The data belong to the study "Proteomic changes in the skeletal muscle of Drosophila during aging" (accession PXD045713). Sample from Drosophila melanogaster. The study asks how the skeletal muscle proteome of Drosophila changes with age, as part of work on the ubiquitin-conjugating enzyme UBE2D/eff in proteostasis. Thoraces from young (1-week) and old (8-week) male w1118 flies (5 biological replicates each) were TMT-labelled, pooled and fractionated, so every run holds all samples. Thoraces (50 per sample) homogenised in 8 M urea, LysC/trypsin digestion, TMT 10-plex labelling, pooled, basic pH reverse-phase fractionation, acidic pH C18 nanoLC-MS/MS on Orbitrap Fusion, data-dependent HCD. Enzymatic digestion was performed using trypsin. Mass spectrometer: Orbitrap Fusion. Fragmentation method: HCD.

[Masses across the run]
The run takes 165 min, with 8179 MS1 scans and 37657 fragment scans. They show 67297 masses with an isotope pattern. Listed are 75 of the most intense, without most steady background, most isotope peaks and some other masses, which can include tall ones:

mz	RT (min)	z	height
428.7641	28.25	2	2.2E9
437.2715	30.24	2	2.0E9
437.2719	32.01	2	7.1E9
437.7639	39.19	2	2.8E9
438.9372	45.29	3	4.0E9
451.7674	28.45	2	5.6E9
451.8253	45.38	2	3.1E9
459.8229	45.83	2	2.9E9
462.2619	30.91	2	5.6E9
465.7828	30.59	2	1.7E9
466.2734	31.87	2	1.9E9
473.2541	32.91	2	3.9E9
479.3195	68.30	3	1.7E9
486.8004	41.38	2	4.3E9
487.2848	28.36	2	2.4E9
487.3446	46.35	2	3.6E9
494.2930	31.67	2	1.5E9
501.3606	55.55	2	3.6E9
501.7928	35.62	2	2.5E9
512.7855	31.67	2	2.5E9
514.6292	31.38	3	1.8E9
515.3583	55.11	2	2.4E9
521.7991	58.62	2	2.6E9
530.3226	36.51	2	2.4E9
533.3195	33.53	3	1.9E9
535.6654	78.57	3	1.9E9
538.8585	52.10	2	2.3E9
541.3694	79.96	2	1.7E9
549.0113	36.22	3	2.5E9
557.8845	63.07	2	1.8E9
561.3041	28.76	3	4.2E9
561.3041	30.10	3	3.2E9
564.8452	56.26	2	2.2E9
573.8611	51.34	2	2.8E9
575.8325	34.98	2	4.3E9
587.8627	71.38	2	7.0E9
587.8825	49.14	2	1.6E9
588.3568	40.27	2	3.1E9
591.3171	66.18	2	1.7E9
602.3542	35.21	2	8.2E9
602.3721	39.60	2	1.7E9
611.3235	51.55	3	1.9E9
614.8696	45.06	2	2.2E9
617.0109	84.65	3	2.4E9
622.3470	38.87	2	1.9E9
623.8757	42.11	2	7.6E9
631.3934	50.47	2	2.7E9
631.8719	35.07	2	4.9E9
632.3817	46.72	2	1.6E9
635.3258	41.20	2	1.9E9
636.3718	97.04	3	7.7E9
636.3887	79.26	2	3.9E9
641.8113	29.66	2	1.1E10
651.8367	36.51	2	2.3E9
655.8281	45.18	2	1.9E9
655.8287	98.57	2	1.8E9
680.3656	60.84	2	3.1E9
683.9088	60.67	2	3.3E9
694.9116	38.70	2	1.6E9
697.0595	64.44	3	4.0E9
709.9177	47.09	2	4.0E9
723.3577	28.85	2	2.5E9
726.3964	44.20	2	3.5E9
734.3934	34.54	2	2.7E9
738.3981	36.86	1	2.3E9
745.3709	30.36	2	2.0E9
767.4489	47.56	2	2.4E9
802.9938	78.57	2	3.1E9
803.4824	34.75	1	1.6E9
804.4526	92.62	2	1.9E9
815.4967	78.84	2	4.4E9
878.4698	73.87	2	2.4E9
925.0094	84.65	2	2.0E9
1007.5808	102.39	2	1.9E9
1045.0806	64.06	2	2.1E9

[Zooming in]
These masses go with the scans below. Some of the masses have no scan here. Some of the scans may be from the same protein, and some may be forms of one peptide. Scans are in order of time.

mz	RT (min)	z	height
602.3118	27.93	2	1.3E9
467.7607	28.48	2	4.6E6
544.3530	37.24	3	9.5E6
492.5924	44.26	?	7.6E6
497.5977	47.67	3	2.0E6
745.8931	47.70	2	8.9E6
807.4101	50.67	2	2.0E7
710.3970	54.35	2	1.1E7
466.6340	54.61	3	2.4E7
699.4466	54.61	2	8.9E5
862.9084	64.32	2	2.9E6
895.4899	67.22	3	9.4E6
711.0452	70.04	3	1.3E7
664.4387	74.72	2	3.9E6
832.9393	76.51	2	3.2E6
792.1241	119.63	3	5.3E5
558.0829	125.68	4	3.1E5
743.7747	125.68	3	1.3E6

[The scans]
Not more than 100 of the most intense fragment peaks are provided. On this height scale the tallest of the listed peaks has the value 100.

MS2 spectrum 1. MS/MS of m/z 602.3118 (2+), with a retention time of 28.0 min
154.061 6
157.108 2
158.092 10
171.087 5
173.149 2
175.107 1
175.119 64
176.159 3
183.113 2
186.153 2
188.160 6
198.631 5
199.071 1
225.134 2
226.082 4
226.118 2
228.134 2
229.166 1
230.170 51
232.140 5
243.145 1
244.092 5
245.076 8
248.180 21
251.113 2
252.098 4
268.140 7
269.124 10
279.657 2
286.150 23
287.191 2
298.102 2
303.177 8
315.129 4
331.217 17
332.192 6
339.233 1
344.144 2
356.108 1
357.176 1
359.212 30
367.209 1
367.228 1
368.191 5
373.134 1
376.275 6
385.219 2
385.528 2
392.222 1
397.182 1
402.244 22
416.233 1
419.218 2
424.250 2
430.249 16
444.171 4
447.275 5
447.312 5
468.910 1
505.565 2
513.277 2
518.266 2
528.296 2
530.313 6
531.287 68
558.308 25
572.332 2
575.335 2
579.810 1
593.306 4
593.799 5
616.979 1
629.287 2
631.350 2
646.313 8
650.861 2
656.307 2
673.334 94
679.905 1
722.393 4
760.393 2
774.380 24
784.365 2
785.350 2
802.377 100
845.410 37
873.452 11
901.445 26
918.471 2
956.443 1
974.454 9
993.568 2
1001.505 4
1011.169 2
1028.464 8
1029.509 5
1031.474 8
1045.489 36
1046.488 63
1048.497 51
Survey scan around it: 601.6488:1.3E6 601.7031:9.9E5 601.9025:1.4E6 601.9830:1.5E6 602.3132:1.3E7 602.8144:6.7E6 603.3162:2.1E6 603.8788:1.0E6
Ion assignments:
- y(1)-H2O, 157.108
- y(1)-NH3, 158.092
- y(1), 175.119
- internal-VQ, 228.134
- whole tag, 230.170
- internal-QD, 244.092
- internal-DE, 245.076
- y(2)-NH3, 286.150
- y(2), 303.177
- internal-AQD, 315.129
- a(1), 331.217
- internal-DEV, 344.144
- internal-EVQ, 357.176
- b(1), 359.212
- internal-QDE, 373.134
- y(3)-NH3, 385.219
- y(3), 402.244
- b(2), 430.249
- internal-AQDE, 444.171
- y(4)-H2O, 513.277
- a(3), 530.313
- y(4), 531.287
- b(3), 558.308
- precursor-H2O(2+), 593.306
- precursor-NH3(2+), 593.799
- y(5)-NH3, 629.287
- y(5), 646.313
- b(4)-NH3, 656.307
- b(4), 673.334
- y(6), 774.380
- b(5)-H2O, 784.365
- b(5)-NH3, 785.350
- b(5), 802.377
- y(7), 845.410
- a(6), 873.452
- b(6), 901.445
- a(7), 1001.505
- b(7), 1029.509
Matches:
  [TMT6plex]-EAQDEVQR: 99%

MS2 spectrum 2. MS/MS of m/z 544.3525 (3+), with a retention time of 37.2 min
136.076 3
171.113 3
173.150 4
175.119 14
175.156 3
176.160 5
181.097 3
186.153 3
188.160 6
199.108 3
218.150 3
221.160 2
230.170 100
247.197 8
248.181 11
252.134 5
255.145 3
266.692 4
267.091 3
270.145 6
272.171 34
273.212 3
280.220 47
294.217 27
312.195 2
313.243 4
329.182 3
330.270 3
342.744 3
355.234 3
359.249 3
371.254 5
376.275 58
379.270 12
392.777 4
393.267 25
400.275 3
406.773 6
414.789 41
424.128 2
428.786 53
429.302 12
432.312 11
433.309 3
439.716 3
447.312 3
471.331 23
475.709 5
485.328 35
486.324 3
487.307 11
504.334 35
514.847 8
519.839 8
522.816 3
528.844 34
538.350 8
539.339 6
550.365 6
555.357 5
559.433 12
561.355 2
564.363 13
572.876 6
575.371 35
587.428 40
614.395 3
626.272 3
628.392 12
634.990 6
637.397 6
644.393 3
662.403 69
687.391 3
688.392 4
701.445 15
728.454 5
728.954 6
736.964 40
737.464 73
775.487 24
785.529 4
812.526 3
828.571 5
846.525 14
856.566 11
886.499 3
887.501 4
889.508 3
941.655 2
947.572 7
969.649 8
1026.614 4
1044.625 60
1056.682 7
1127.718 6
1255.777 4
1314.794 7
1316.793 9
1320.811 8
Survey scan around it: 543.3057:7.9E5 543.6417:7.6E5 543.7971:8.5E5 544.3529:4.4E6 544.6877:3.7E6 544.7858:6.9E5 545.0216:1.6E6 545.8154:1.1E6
Ion assignments:
- internal-PT-CO, 171.113
- internal-PT-H2O, 181.097
- internal-PT, 199.108
- whole tag, 230.170
- internal-PTA-H2O, 252.134
- internal-PTA, 270.145
- b(1)(2+), 294.217
- b(2)(2+), 342.744
- y(1)-NH3, 359.249
- y(1), 376.275
- b(3)(2+), 393.267
- b(4)(2+), 428.786
- b(5)(2+), 485.328
- y(2)-H2O, 486.324
- y(2)-NH3, 487.307
- y(2), 504.334
- b(6)-H2O(2+), 519.839
- y(8)(2+), 522.816
- b(6)(2+), 528.844
- precursor-H2O(3+), 538.350
- b(7)-H2O(2+), 555.357
- a(1), 559.433
- b(7)(2+), 564.363
- y(3), 575.371
- b(1), 587.428
- b(8)(2+), 628.392
- y(4)-H2O, 644.393
- y(4), 662.403
- y(5), 775.487
- b(3), 785.529
- a(4), 828.571
- y(6), 846.525
- b(4), 856.566
- a(5), 941.655
- y(7), 947.572
- b(5), 969.649
- y(8)-H2O, 1026.614
- y(8), 1044.625
- b(6), 1056.682
- b(7), 1127.718
- b(8), 1255.777
Matches:
  [TMT6plex]-K[TMT6plex]PTALSAQK[TMT6plex]: 99%

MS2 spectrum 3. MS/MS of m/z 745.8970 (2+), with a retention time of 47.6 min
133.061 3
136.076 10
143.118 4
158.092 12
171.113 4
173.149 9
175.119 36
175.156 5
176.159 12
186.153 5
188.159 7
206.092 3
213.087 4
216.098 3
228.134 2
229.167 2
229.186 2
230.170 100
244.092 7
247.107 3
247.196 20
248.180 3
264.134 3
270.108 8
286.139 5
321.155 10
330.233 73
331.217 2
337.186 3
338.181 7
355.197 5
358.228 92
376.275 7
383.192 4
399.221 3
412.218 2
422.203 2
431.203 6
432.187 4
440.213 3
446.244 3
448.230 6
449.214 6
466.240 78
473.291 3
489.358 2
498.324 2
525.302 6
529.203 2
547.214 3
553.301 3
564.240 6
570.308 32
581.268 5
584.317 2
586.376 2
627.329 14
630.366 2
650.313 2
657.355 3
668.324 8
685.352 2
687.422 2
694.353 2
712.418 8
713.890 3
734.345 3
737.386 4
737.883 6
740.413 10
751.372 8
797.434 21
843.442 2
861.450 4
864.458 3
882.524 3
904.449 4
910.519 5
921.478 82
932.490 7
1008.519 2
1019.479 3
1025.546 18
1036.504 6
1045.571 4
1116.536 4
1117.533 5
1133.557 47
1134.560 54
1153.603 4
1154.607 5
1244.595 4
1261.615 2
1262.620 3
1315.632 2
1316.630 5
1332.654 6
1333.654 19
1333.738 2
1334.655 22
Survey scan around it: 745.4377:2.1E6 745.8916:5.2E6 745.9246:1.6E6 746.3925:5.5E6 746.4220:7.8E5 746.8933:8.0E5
Ion assignments:
- imm. Y, 136.076
- internal-GL-CO, 143.118
- y(1)-NH3, 158.092
- internal-GL, 171.113
- y(1), 175.119
- internal-PD, 213.087
- internal-DQ-CO, 216.098
- internal-GLG, 228.134
- whole tag, 230.170
- internal-DQ, 244.092
- internal-PDG, 270.108
- internal-DGL, 286.139
- y(2)-NH3, 321.155
- a(1), 330.233
- y(2), 338.181
- b(1), 358.228
- internal-PDGL, 383.192
- internal-LGLD, 399.221
- internal-PDGLG, 440.213
- y(3)-H2O, 448.230
- y(3)-NH3, 449.214
- y(3), 466.240
- internal-PDGLGL, 553.301
- y(4)-NH3, 564.240
- b(3), 570.308
- y(4), 581.268
- b(4), 627.329
- y(5), 694.353
- a(5), 712.418
- y(6)-NH3, 734.345
- precursor-NH3(2+), 737.386
- precursor-NH3(2+) 13C, 737.883
- b(5), 740.413
- y(6), 751.372
- b(6), 797.434
- y(7), 864.458
- a(7), 882.524
- y(8)-NH3, 904.449
- b(7), 910.519
- y(8), 921.478
- b(8)-NH3, 1008.519
- y(9)-NH3, 1019.479
- b(8), 1025.546
- y(9), 1036.504
- y(10)-NH3, 1116.536
- y(10)-NH3 13C, 1117.533
- y(10), 1133.557
- y(10) 13C, 1134.560
- b(9), 1153.603
- b(9) 13C, 1154.607
Matches:
  [TMT6plex]-QPDGLGLDQYR: 99%

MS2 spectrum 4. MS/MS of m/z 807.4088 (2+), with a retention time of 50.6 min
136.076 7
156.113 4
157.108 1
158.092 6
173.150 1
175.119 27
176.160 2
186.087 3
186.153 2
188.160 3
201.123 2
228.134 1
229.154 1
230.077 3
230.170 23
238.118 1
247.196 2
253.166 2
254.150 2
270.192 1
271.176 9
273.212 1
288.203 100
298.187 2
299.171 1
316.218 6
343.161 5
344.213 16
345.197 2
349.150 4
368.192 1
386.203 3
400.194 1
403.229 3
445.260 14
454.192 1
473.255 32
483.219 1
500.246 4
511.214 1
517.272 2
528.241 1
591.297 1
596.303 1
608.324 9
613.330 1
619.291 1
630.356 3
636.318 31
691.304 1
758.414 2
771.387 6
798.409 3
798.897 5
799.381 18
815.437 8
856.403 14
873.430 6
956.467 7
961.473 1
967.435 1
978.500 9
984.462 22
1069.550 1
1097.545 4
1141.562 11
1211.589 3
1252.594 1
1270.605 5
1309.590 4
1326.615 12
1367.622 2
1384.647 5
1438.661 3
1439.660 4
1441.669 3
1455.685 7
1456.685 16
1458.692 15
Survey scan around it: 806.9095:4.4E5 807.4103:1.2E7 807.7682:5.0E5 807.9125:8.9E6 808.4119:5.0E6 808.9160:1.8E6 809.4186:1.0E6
Ion assignments:
- imm. Y, 136.076
- y(1)-H2O, 157.108
- y(1)-NH3, 158.092
- y(1), 175.119
- internal-GQ, 186.087
- internal-LN, 228.134
- internal-ND, 230.077
- whole tag, 230.170
- y(2)-H2O, 270.192
- y(2)-NH3, 271.176
- y(2), 288.203
- internal-GQL, 299.171
- a(1), 316.218
- internal-LND, 343.161
- b(1), 344.213
- internal-YGQ, 349.150
- y(3)-NH3, 386.203
- y(3), 403.229
- a(2), 445.260
- b(2), 473.255
- y(4)-NH3, 500.246
- y(4), 517.272
- a(3), 608.324
- y(5)-NH3, 613.330
- b(3)-NH3, 619.291
- y(5), 630.356
- b(3), 636.318
- y(6), 758.414
- a(4), 771.387
- precursor-H2O(2+), 798.409
- precursor-NH3(2+), 798.897
- b(4), 799.381
- y(7), 815.437
- b(5), 856.403
- a(6), 956.467
- y(8)-NH3, 961.473
- b(6)-NH3, 967.435
- y(8), 978.500
- b(6), 984.462
- a(7), 1069.550
- b(7), 1097.545
- y(9), 1141.562
- b(8), 1211.589
- y(10)-H2O, 1252.594
- y(10), 1270.605
- b(9)-NH3, 1309.590
- b(9), 1326.615
Matches:
  [TMT6plex]-NEYYGQLNDLR: 99%

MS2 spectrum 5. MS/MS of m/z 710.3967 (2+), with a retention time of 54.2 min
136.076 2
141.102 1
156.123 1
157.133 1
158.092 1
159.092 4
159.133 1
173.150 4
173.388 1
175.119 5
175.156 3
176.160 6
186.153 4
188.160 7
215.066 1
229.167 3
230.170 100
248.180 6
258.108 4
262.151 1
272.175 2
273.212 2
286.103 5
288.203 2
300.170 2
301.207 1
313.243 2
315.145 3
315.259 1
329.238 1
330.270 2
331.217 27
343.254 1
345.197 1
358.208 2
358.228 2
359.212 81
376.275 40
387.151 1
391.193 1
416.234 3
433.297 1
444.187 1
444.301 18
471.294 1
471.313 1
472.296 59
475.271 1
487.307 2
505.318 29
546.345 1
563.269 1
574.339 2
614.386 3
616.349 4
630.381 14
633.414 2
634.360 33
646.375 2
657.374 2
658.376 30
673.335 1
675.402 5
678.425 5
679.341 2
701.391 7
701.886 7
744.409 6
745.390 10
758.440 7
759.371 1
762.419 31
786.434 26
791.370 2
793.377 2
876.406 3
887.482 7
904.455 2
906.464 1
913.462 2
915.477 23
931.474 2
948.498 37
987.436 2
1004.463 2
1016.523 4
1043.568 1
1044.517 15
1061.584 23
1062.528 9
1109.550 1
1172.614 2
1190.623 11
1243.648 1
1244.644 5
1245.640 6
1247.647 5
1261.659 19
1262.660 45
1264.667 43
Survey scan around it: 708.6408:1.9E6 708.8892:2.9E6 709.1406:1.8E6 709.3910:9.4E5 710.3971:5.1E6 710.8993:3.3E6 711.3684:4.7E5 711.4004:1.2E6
Ion assignments:
- imm. W, 159.092
- whole tag, 230.170
- internal-QE, 258.108
- internal-LW-CO, 272.175
- internal-LW, 300.170
- internal-WQ, 315.145
- a(1), 331.217
- b(1), 359.212
- y(1), 376.275
- internal-QEE, 387.151
- internal-WQE, 444.187
- a(2), 444.301
- b(2), 472.296
- y(2)-H2O, 487.307
- y(2), 505.318
- y(3)-H2O, 616.349
- a(3), 630.381
- y(3), 634.360
- b(3), 658.376
- precursor-H2O(2+), 701.391
- precursor-NH3(2+), 701.886
- y(4)-H2O, 744.409
- y(4)-NH3, 745.390
- a(4), 758.440
- y(4), 762.419
- b(4), 786.434
- a(5), 887.482
- b(5), 915.477
- y(5)-NH3, 931.474
- y(5), 948.498
- a(6), 1016.523
- y(6)-H2O, 1043.568
- b(6), 1044.517
- y(6), 1061.584
Matches:
  [TMT6plex]-ELWQEEK[TMT6plex]: 99%

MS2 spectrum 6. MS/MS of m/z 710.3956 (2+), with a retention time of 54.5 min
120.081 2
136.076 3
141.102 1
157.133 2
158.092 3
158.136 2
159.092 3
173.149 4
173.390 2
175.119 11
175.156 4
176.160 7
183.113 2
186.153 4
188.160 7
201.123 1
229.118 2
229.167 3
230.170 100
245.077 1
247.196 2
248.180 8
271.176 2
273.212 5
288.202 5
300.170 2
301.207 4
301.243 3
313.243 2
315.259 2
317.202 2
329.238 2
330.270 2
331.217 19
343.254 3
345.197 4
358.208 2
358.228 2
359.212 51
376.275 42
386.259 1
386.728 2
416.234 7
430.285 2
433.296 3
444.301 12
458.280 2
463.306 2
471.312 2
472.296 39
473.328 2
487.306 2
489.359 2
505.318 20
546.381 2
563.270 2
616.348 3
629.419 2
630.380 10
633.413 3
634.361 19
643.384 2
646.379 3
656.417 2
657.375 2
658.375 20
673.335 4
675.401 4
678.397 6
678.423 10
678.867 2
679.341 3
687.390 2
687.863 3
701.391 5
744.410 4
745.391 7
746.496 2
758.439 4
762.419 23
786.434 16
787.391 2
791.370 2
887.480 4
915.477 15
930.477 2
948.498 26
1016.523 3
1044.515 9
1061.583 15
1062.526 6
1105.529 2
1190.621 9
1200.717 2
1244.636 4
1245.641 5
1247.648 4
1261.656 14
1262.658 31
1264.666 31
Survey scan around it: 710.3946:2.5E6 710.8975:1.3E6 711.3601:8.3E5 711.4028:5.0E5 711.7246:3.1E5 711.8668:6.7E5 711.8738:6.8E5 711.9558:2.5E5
The same precursor as scan 5 and at about the same time. Shared peaks include that scan's b(5), b(6), y(1), y(2), y(3), y(4), y(5) and y(6).
Ion assignments:
- imm. W, 159.092
- whole tag, 230.170
- internal-LW, 300.170
- a(1), 331.217
- b(1), 359.212
- y(1), 376.275
- a(2), 444.301
- b(2), 472.296
- y(2)-H2O, 487.306
- y(2), 505.318
- y(3)-H2O, 616.348
- a(3), 630.380
- y(3), 634.361
- b(3), 658.375
- precursor-H2O(2+), 701.391
- y(4)-H2O, 744.410
- y(4)-NH3, 745.391
- a(4), 758.439
- y(4), 762.419
- b(4), 786.434
- a(5), 887.480
- b(5), 915.477
- y(5), 948.498
- a(6), 1016.523
- b(6), 1044.515
- y(6), 1061.583
Matches:
  [TMT6plex]-ELWQEEK[TMT6plex]: 99%

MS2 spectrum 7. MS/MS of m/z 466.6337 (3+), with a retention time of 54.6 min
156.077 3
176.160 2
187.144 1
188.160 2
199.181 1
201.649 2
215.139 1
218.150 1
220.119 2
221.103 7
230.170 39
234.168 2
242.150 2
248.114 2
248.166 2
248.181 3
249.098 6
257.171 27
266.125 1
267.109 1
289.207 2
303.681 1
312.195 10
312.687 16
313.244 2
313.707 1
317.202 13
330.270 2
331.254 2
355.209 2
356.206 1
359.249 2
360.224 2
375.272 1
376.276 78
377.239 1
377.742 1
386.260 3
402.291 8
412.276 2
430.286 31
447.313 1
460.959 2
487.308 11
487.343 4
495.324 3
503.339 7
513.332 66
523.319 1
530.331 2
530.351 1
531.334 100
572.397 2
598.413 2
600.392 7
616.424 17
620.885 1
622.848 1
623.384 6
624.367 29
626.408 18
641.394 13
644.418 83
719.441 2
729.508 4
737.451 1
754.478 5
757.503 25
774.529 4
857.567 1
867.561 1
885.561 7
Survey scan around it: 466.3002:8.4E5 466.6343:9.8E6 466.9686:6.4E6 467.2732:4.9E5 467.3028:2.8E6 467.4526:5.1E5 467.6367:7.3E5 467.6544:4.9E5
Ion assignments:
- internal-IT-CO, 187.144
- internal-IT, 215.139
- whole tag, 230.170
- internal-LQ, 242.150
- y(2)(2+), 257.171
- internal-QH, 266.125
- a(1), 289.207
- y(3)-NH3(2+), 312.687
- b(1), 317.202
- y(1)-NH3, 359.249
- y(1), 376.276
- y(4)(2+), 377.742
- a(2), 402.291
- b(2)-H2O, 412.276
- b(2), 430.286
- precursor-NH3(3+), 460.959
- y(2)-H2O, 495.324
- a(3), 503.339
- y(2), 513.332
- b(3), 531.334
- a(4), 616.424
- y(3)-H2O, 623.384
- y(3)-NH3, 624.367
- b(4)-H2O, 626.408
- y(3), 641.394
- b(4), 644.418
- a(5), 729.508
- y(4)-NH3, 737.451
- y(4), 754.478
- b(5), 757.503
- a(6), 857.567
- y(5), 867.561
- b(6), 885.561
Matches:
  [TMT6plex]-SITLLQHK[TMT6plex]: 99%

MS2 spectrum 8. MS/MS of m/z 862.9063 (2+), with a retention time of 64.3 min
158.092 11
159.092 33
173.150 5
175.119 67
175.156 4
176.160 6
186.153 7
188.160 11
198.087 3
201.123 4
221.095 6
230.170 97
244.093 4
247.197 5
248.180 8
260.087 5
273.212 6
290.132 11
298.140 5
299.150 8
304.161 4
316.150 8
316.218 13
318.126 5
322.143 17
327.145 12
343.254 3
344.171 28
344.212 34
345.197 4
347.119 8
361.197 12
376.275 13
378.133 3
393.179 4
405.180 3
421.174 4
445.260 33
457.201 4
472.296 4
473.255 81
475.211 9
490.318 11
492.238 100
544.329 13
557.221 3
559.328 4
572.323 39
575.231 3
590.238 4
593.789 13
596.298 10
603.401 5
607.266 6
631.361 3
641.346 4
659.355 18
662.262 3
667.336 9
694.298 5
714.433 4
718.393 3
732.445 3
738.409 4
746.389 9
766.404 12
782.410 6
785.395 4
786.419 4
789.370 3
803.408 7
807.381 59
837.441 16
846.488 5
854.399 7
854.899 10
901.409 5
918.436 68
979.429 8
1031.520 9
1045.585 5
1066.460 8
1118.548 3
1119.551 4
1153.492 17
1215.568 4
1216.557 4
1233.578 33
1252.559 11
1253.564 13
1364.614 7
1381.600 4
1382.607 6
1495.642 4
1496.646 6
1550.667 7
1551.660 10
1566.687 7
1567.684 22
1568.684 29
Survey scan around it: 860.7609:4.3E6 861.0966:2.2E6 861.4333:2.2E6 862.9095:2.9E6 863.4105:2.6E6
Ion assignments:
- y(1)-NH3, 158.092
- imm. W, 159.092
- y(1), 175.119
- internal-LS, 201.123
- whole tag, 230.170
- internal-SGD, 260.087
- internal-MW-CO, 290.132
- internal-EVS-H2O, 298.140
- internal-EVS, 316.150
- a(1), 316.218
- internal-MW, 318.126
- y(2)-NH3, 344.171
- b(1), 344.212
- internal-SSGD, 347.119
- y(2), 361.197
- a(2), 445.260
- b(2), 473.255
- y(3)-NH3, 475.211
- y(3), 492.238
- a(3), 544.329
- b(3), 572.323
- y(4)-NH3, 590.238
- y(4), 607.266
- a(4), 631.361
- b(4)-H2O, 641.346
- b(4), 659.355
- y(5), 694.298
- a(5), 718.393
- b(5), 746.389
- b(6)-H2O, 785.395
- y(6)-H2O, 789.370
- b(6), 803.408
- y(6), 807.381
- precursor-NH3(2+), 854.399
- precursor-NH3(2+) 13C, 854.899
- b(7)-NH3, 901.409
- b(7), 918.436
- y(8), 979.429
- b(8), 1031.520
- y(9), 1066.460
- b(9), 1118.548
- b(9) 13C, 1119.551
- y(10), 1153.492
- b(10)-H2O, 1215.568
- b(10)-NH3, 1216.557
- b(10), 1233.578
- y(11), 1252.559
- y(11) 13C, 1253.564
- b(11), 1364.614
- y(12), 1381.600
- y(12) 13C, 1382.607
Matches:
  [TMT6plex]-NEVSSGDLSDMWR: 99%

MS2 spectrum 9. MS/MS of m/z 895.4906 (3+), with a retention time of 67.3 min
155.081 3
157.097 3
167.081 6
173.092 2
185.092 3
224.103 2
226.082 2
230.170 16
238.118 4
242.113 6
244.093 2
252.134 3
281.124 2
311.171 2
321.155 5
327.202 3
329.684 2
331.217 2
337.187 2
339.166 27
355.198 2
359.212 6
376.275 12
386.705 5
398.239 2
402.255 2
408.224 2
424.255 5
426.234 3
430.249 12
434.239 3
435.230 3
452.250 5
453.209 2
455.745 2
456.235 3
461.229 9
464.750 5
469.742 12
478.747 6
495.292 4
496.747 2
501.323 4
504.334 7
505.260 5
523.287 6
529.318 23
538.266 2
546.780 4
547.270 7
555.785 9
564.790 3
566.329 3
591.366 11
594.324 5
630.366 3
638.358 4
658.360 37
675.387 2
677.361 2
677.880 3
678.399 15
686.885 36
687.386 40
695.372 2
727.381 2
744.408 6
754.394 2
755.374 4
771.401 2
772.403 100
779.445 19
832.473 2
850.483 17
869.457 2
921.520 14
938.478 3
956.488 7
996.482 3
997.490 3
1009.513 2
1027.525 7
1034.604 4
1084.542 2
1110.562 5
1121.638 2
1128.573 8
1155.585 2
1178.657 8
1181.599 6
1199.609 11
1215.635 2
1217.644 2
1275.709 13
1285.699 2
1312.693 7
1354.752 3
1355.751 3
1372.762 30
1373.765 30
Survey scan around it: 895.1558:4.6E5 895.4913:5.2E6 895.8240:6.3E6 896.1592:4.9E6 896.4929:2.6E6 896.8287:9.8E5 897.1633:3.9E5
Ion assignments:
- internal-PG, 155.081
- internal-PS-CO, 157.097
- internal-PS-H2O, 167.081
- internal-AT, 173.092
- internal-PS, 185.092
- internal-PGS-H2O, 224.103
- internal-EN-H2O, 226.082
- whole tag, 230.170
- internal-PGS, 242.113
- internal-EN, 244.093
- internal-PPG, 252.134
- a(1), 331.217
- internal-PPGS, 339.166
- internal-PGSL, 355.198
- b(1), 359.212
- y(1), 376.275
- a(2), 402.255
- internal-PGSLA, 426.234
- b(2), 430.249
- internal-PPGSL, 452.250
- a(3), 501.323
- y(2), 504.334
- internal-PPGSLA, 523.287
- b(3), 529.318
- y(3), 591.366
- a(4), 630.366
- y(11)(2+), 638.358
- b(4), 658.360
- y(12)-H2O(2+), 677.880
- y(4), 678.399
- y(12)(2+), 686.885
- y(12)(2+) 13C, 687.386
- a(5), 744.408
- b(5)-H2O, 754.394
- b(5)-NH3, 755.374
- b(5), 772.403
- y(5), 779.445
- y(6)-H2O, 832.473
- y(6), 850.483
- b(6), 869.457
- y(7), 921.520
- b(7)-H2O, 938.478
- b(7), 956.488
- b(8)-H2O, 1009.513
- b(8), 1027.525
- y(8), 1034.604
- b(9)-H2O, 1110.562
- y(9), 1121.638
- b(9), 1128.573
- y(10), 1178.657
- b(10)-H2O, 1181.599
- b(10), 1199.609
- y(11), 1275.709
- b(11), 1312.693
- y(12)-H2O, 1354.752
- y(12)-H2O 13C, 1355.751
- y(12), 1372.762
- y(12) 13C, 1373.765
Matches:
  [TMT6plex]-EAVENPSATALPPGSLAATSSQK[TMT6plex]: 99%

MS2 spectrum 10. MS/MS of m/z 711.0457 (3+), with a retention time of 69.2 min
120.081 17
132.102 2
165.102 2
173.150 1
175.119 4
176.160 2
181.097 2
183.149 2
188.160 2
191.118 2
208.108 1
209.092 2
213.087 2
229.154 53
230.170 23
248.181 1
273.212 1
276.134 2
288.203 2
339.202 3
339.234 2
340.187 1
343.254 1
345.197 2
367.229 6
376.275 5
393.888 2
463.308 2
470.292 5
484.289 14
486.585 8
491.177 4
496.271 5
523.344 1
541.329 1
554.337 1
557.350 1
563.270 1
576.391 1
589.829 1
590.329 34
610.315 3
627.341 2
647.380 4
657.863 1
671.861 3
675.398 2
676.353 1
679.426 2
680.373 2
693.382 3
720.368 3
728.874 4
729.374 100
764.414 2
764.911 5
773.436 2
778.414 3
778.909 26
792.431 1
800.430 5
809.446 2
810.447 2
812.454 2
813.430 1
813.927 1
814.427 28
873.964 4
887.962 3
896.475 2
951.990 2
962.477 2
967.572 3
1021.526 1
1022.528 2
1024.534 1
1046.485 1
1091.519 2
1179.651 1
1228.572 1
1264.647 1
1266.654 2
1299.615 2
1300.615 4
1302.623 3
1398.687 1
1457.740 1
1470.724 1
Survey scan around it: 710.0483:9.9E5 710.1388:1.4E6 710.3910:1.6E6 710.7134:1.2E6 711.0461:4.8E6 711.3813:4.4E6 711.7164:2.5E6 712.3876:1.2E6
Ion assignments:
- imm. F, 120.081
- y(1), 132.102
- internal-PD, 213.087
- y(2), 229.154
- whole tag, 230.170
- internal-FQ, 276.134
- y(3)-H2O, 339.202
- a(1), 339.234
- y(3)-NH3, 340.187
- b(1), 367.229
- b(4)(2+), 484.289
- internal-PDYD, 491.177
- b(2), 496.271
- b(6)(2+), 590.329
- b(3), 610.315
- b(7)(2+), 671.861
- b(8)-H2O(2+), 720.368
- b(8)(2+), 729.374
- b(9)(2+), 778.909
- b(10)(2+), 814.427
- b(11)(2+), 887.962
- b(12)(2+), 951.990
- b(4), 967.572
- b(6), 1179.651
- b(8), 1457.740
Matches:
  [TMT6plex]-HENK[TMT6plex]PDYDVAFQPL: 99%

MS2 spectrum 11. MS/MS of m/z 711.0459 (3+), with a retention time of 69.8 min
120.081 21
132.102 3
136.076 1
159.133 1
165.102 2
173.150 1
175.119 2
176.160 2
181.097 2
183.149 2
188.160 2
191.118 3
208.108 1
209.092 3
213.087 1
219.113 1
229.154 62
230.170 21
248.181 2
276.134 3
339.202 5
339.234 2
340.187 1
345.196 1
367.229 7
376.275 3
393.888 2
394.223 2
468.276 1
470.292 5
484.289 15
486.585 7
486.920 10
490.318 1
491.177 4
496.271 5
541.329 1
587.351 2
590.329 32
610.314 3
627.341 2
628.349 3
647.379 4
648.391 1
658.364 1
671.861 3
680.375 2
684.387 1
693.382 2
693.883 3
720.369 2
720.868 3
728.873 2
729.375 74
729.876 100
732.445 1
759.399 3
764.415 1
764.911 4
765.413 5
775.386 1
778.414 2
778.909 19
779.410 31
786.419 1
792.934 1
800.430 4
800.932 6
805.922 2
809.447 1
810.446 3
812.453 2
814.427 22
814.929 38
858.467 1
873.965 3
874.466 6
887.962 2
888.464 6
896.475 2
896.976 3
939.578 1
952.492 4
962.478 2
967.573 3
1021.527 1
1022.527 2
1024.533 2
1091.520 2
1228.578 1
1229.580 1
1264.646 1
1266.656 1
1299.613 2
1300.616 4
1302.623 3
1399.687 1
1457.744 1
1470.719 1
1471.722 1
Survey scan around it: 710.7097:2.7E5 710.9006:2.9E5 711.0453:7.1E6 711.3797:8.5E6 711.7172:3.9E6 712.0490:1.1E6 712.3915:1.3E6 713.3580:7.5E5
Same precursor as scan 10. Recurring here: scan 10's b(7)(2+), b(8), b(8)(2+), b(9)(2+), b(10)(2+), b(11)(2+), y(1) and y(2).
Ion assignments:
- imm. F, 120.081
- y(1), 132.102
- imm. Y, 136.076
- internal-AF-CO, 191.118
- internal-PD, 213.087
- internal-AF, 219.113
- y(2), 229.154
- whole tag, 230.170
- internal-FQ, 276.134
- y(3)-H2O, 339.202
- a(1), 339.234
- y(3)-NH3, 340.187
- b(1), 367.229
- a(2), 468.276
- b(4)(2+), 484.289
- internal-PDYD, 491.177
- b(2), 496.271
- b(6)(2+), 590.329
- b(3), 610.314
- b(7)(2+), 671.861
- internal-NK[TMT6plex]PD, 684.387
- b(8)-H2O(2+), 720.369
- b(8)-NH3(2+), 720.868
- b(8)(2+), 729.375
- b(8)(2+) 13C, 729.876
- b(9)(2+), 778.909
- b(9)(2+) 13C, 779.410
- b(10)(2+), 814.427
- b(10)(2+) 13C, 814.929
- b(11)(2+), 887.962
- a(4), 939.578
- b(4), 967.573
- b(8), 1457.744
Matches:
  [TMT6plex]-HENK[TMT6plex]PDYDVAFQPL: 99%

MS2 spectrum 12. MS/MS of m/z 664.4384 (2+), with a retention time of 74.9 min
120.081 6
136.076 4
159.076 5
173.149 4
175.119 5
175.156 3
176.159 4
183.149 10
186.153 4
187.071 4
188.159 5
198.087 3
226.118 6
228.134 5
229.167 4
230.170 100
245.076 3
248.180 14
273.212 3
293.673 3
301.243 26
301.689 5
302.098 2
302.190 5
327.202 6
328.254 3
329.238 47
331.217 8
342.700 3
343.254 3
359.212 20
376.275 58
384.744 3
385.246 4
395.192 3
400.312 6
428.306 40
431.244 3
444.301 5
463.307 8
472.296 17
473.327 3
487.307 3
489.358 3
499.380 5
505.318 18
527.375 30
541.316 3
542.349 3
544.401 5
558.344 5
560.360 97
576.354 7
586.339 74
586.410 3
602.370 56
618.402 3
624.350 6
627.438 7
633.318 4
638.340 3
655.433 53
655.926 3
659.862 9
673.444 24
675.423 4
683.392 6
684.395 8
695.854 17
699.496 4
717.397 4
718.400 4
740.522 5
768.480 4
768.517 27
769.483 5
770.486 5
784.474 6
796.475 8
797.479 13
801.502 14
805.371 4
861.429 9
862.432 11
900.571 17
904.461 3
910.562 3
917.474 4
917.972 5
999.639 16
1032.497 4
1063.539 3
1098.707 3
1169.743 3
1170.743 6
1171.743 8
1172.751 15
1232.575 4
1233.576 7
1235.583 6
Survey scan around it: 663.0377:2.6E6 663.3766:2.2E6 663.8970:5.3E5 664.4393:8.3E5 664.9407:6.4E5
Ion assignments:
- internal-VQ, 228.134
- whole tag, 230.170
- a(1), 301.243
- internal-VVQ, 327.202
- b(1), 329.238
- y(1), 376.275
- a(2), 400.312
- b(2), 428.306
- y(2), 463.307
- a(3), 499.380
- b(3), 527.375
- y(3)-H2O, 542.349
- y(3), 560.360
- a(4), 627.438
- b(4), 655.433
- precursor-NH3(2+), 655.926
- y(4), 673.444
- a(5), 740.522
- b(5), 768.517
- y(5)-NH3, 784.474
- y(5), 801.502
- y(6), 900.571
- y(7), 999.639
Matches:
  [TMT6plex]-VVVQLPSK[TMT6plex]: 99%

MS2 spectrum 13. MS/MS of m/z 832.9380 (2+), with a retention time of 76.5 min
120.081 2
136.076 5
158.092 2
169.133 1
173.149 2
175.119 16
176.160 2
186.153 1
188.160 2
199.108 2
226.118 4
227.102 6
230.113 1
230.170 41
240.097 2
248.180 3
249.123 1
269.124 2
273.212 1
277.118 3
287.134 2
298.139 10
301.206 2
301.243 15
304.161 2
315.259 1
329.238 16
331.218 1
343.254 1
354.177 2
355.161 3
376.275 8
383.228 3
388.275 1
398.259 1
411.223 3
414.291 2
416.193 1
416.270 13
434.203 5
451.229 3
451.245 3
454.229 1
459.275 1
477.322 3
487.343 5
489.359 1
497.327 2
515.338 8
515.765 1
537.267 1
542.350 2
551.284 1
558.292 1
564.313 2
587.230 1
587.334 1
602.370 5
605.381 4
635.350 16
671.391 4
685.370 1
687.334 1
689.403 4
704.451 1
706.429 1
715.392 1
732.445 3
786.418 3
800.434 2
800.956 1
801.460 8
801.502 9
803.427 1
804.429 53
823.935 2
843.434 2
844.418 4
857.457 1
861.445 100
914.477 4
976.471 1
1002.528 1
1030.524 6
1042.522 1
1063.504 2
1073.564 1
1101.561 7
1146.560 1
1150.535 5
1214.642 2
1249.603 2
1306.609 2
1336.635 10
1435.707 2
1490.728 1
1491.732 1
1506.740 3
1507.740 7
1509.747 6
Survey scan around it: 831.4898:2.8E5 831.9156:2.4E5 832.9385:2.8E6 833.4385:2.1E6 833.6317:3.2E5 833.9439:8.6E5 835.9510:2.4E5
Ion assignments:
- imm. F, 120.081
- y(1)-NH3, 158.092
- y(1), 175.119
- internal-PE-CO, 199.108
- internal-PE, 227.102
- whole tag, 230.170
- internal-FE-CO, 249.123
- internal-FE, 277.118
- y(2)-NH3, 287.134
- internal-PEA, 298.139
- a(1), 301.243
- y(2), 304.161
- b(1), 329.238
- a(2), 388.275
- b(2)-H2O, 398.259
- internal-PEAI, 411.223
- b(2), 416.270
- y(3)-NH3, 434.203
- y(3), 451.229
- a(3), 487.343
- b(3)-H2O, 497.327
- b(3), 515.338
- internal-PEAIF, 558.292
- y(4), 564.313
- b(4), 602.370
- y(5), 635.350
- b(5)-H2O, 671.391
- internal-PEAIFE, 687.334
- b(5), 689.403
- b(6)-H2O, 786.418
- b(6), 804.429
- precursor-H2O(2+), 823.935
- y(7)-H2O, 843.434
- y(7)-NH3, 844.418
- y(7), 861.445
- y(8), 976.471
- a(8), 1002.528
- b(8), 1030.524
- y(9), 1063.504
- a(9), 1073.564
- b(9), 1101.561
- y(10), 1150.535
- b(10), 1214.642
- y(11), 1249.603
- y(12), 1336.635
Matches:
  [TMT6plex]-VSVSSDPEAIFER: 99%

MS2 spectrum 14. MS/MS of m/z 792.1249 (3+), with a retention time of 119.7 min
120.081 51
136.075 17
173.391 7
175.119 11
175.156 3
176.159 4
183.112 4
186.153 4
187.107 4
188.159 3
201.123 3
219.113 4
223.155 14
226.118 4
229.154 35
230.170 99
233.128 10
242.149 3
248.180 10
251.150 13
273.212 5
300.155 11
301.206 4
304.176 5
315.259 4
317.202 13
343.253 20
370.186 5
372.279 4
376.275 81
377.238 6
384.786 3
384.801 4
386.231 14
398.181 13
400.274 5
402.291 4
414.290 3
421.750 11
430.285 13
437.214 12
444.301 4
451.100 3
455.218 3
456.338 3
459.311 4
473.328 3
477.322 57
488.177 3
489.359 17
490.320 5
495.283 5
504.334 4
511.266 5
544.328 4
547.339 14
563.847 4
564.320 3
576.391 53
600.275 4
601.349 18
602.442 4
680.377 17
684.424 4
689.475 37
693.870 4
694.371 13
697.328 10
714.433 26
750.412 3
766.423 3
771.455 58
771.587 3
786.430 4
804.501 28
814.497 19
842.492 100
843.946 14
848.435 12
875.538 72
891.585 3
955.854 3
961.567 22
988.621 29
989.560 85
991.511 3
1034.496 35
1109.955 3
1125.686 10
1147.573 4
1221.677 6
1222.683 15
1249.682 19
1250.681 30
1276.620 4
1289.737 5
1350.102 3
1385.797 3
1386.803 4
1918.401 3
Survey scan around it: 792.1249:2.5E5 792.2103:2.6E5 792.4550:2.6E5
Ion assignments:
- imm. F, 120.081
- imm. Y, 136.075
- internal-VT-H2O, 183.112
- internal-VT, 201.123
- internal-AF, 219.113
- internal-HL-CO, 223.155
- whole tag, 230.170
- internal-LGA, 242.149
- internal-HL, 251.150
- internal-LAD, 300.155
- b(1), 317.202
- y(1), 376.275
- internal-PYH, 398.181
- a(2), 402.291
- b(2), 430.285
- internal-HLAD, 437.214
- y(2)-H2O, 459.311
- y(2), 477.322
- internal-PYHL, 511.266
- b(3), 544.328
- y(3), 576.391
- b(4), 601.349
- y(4), 689.475
- b(11)(2+), 693.870
- internal-PYHLAD, 697.328
- b(5), 714.433
- b(12)(2+), 750.412
- b(6), 771.455
- y(5), 804.501
- a(7), 814.497
- b(7), 842.492
- y(6), 875.538
- a(8), 961.567
- y(7), 988.621
- b(8), 989.560
- y(8), 1125.686
- a(10), 1221.677
- b(10), 1249.682
- y(10), 1385.797
- y(10) 13C, 1386.803
Matches:
  [TMT6plex]-SINGLGAFPYHLADIVTK[TMT6plex]: 99%

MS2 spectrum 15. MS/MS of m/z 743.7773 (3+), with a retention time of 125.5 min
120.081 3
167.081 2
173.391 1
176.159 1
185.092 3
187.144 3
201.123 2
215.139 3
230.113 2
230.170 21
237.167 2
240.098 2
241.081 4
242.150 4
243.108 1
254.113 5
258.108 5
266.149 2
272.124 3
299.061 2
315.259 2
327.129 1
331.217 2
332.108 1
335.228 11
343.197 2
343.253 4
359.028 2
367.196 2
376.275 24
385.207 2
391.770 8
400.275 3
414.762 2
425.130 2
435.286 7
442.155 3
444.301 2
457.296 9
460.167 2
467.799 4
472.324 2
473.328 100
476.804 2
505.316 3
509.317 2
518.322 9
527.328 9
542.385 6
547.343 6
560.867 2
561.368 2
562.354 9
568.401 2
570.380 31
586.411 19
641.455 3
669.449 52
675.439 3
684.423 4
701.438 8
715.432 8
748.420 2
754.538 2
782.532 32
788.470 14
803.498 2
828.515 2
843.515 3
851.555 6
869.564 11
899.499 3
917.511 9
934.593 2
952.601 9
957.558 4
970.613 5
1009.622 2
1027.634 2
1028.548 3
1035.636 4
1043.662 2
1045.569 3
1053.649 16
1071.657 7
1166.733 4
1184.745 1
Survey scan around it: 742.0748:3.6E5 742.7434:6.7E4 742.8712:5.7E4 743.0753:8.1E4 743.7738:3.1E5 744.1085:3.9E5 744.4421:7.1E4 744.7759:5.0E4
Ion assignments:
- internal-TL-CO, 187.144
- internal-LS, 201.123
- internal-TL, 215.139
- internal-QE-CO, 230.113
- whole tag, 230.170
- y(2)(2+), 237.167
- internal-QE-H2O, 240.098
- internal-LQ, 242.150
- internal-QE, 258.108
- a(1), 315.259
- internal-ESD, 332.108
- internal-TLQ, 343.197
- b(1), 343.253
- y(1), 376.275
- b(2), 457.296
- internal-QESD, 460.167
- y(2), 473.328
- a(3), 542.385
- y(3)-H2O, 568.401
- b(3), 570.380
- y(3), 586.411
- a(4), 641.455
- b(4), 669.449
- y(4), 701.438
- a(5), 754.538
- b(5), 782.532
- y(5), 788.470
- b(6)-H2O, 851.555
- b(6), 869.564
- y(6)-H2O, 899.499
- y(6), 917.511
- b(7)-H2O, 952.601
- b(7), 970.613
- y(7)-NH3, 1028.548
- a(8), 1043.662
- y(7), 1045.569
- b(8)-H2O, 1053.649
- b(8), 1071.657
- b(9)-H2O, 1166.733
- b(9), 1184.745
Matches:
  [TMT6plex]-LNIVLSTTLQESDLPK[TMT6plex]: 99%

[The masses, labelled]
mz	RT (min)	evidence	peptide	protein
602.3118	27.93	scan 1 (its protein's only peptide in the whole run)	[TMT6plex]-EAQDEVQR	Calr (rests on one peptide)
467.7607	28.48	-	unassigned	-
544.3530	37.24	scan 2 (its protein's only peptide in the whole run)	[TMT6plex]-K[TMT6plex]PTALSAQK[TMT6plex]	Mob3 (rests on one peptide)
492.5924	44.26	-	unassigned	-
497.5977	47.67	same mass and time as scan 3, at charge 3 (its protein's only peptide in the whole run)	[TMT6plex]-QPDGLGLDQYR	MICU1 (rests on one peptide)
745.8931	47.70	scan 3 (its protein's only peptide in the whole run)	[TMT6plex]-QPDGLGLDQYR	MICU1 (rests on one peptide)
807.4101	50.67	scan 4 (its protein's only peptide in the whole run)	[TMT6plex]-NEYYGQLNDLR	Mhc (or a close relative) (rests on one peptide)
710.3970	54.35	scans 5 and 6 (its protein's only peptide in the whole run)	[TMT6plex]-ELWQEEK[TMT6plex]	GH22160p (Q9VC40) (rests on one peptide)
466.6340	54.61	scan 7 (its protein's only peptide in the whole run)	[TMT6plex]-SITLLQHK[TMT6plex]	pic (rests on one peptide)
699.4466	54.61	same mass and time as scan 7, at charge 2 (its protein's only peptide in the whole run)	[TMT6plex]-SITLLQHK[TMT6plex]	pic (rests on one peptide)
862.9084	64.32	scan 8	[TMT6plex]-NEVSSGDLSDMWR	Srp72
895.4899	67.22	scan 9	[TMT6plex]-EAVENPSATALPPGSLAATSSQK[TMT6plex]	RE30975p (Q8SYW2)
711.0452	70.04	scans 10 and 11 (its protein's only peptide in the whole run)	[TMT6plex]-HENK[TMT6plex]PDYDVAFQPL	GstO2 (rests on one peptide)
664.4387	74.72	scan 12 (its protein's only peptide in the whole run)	[TMT6plex]-VVVQLPSK[TMT6plex]	mRpL2-RA (rests on one peptide)
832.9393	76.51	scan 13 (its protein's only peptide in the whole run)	[TMT6plex]-VSVSSDPEAIFER	RT07682p (Q2MGL9) (rests on one peptide)
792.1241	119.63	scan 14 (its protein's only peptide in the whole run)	[TMT6plex]-SINGLGAFPYHLADIVTK[TMT6plex]	Protein FAM91A1 (Q9XZ12) (rests on one peptide)
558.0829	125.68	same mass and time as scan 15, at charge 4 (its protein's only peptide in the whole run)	[TMT6plex]-LNIVLSTTLQESDLPK[TMT6plex]	Dhfr (rests on one peptide)
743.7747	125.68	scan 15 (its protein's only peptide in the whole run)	[TMT6plex]-LNIVLSTTLQESDLPK[TMT6plex]	Dhfr (rests on one peptide)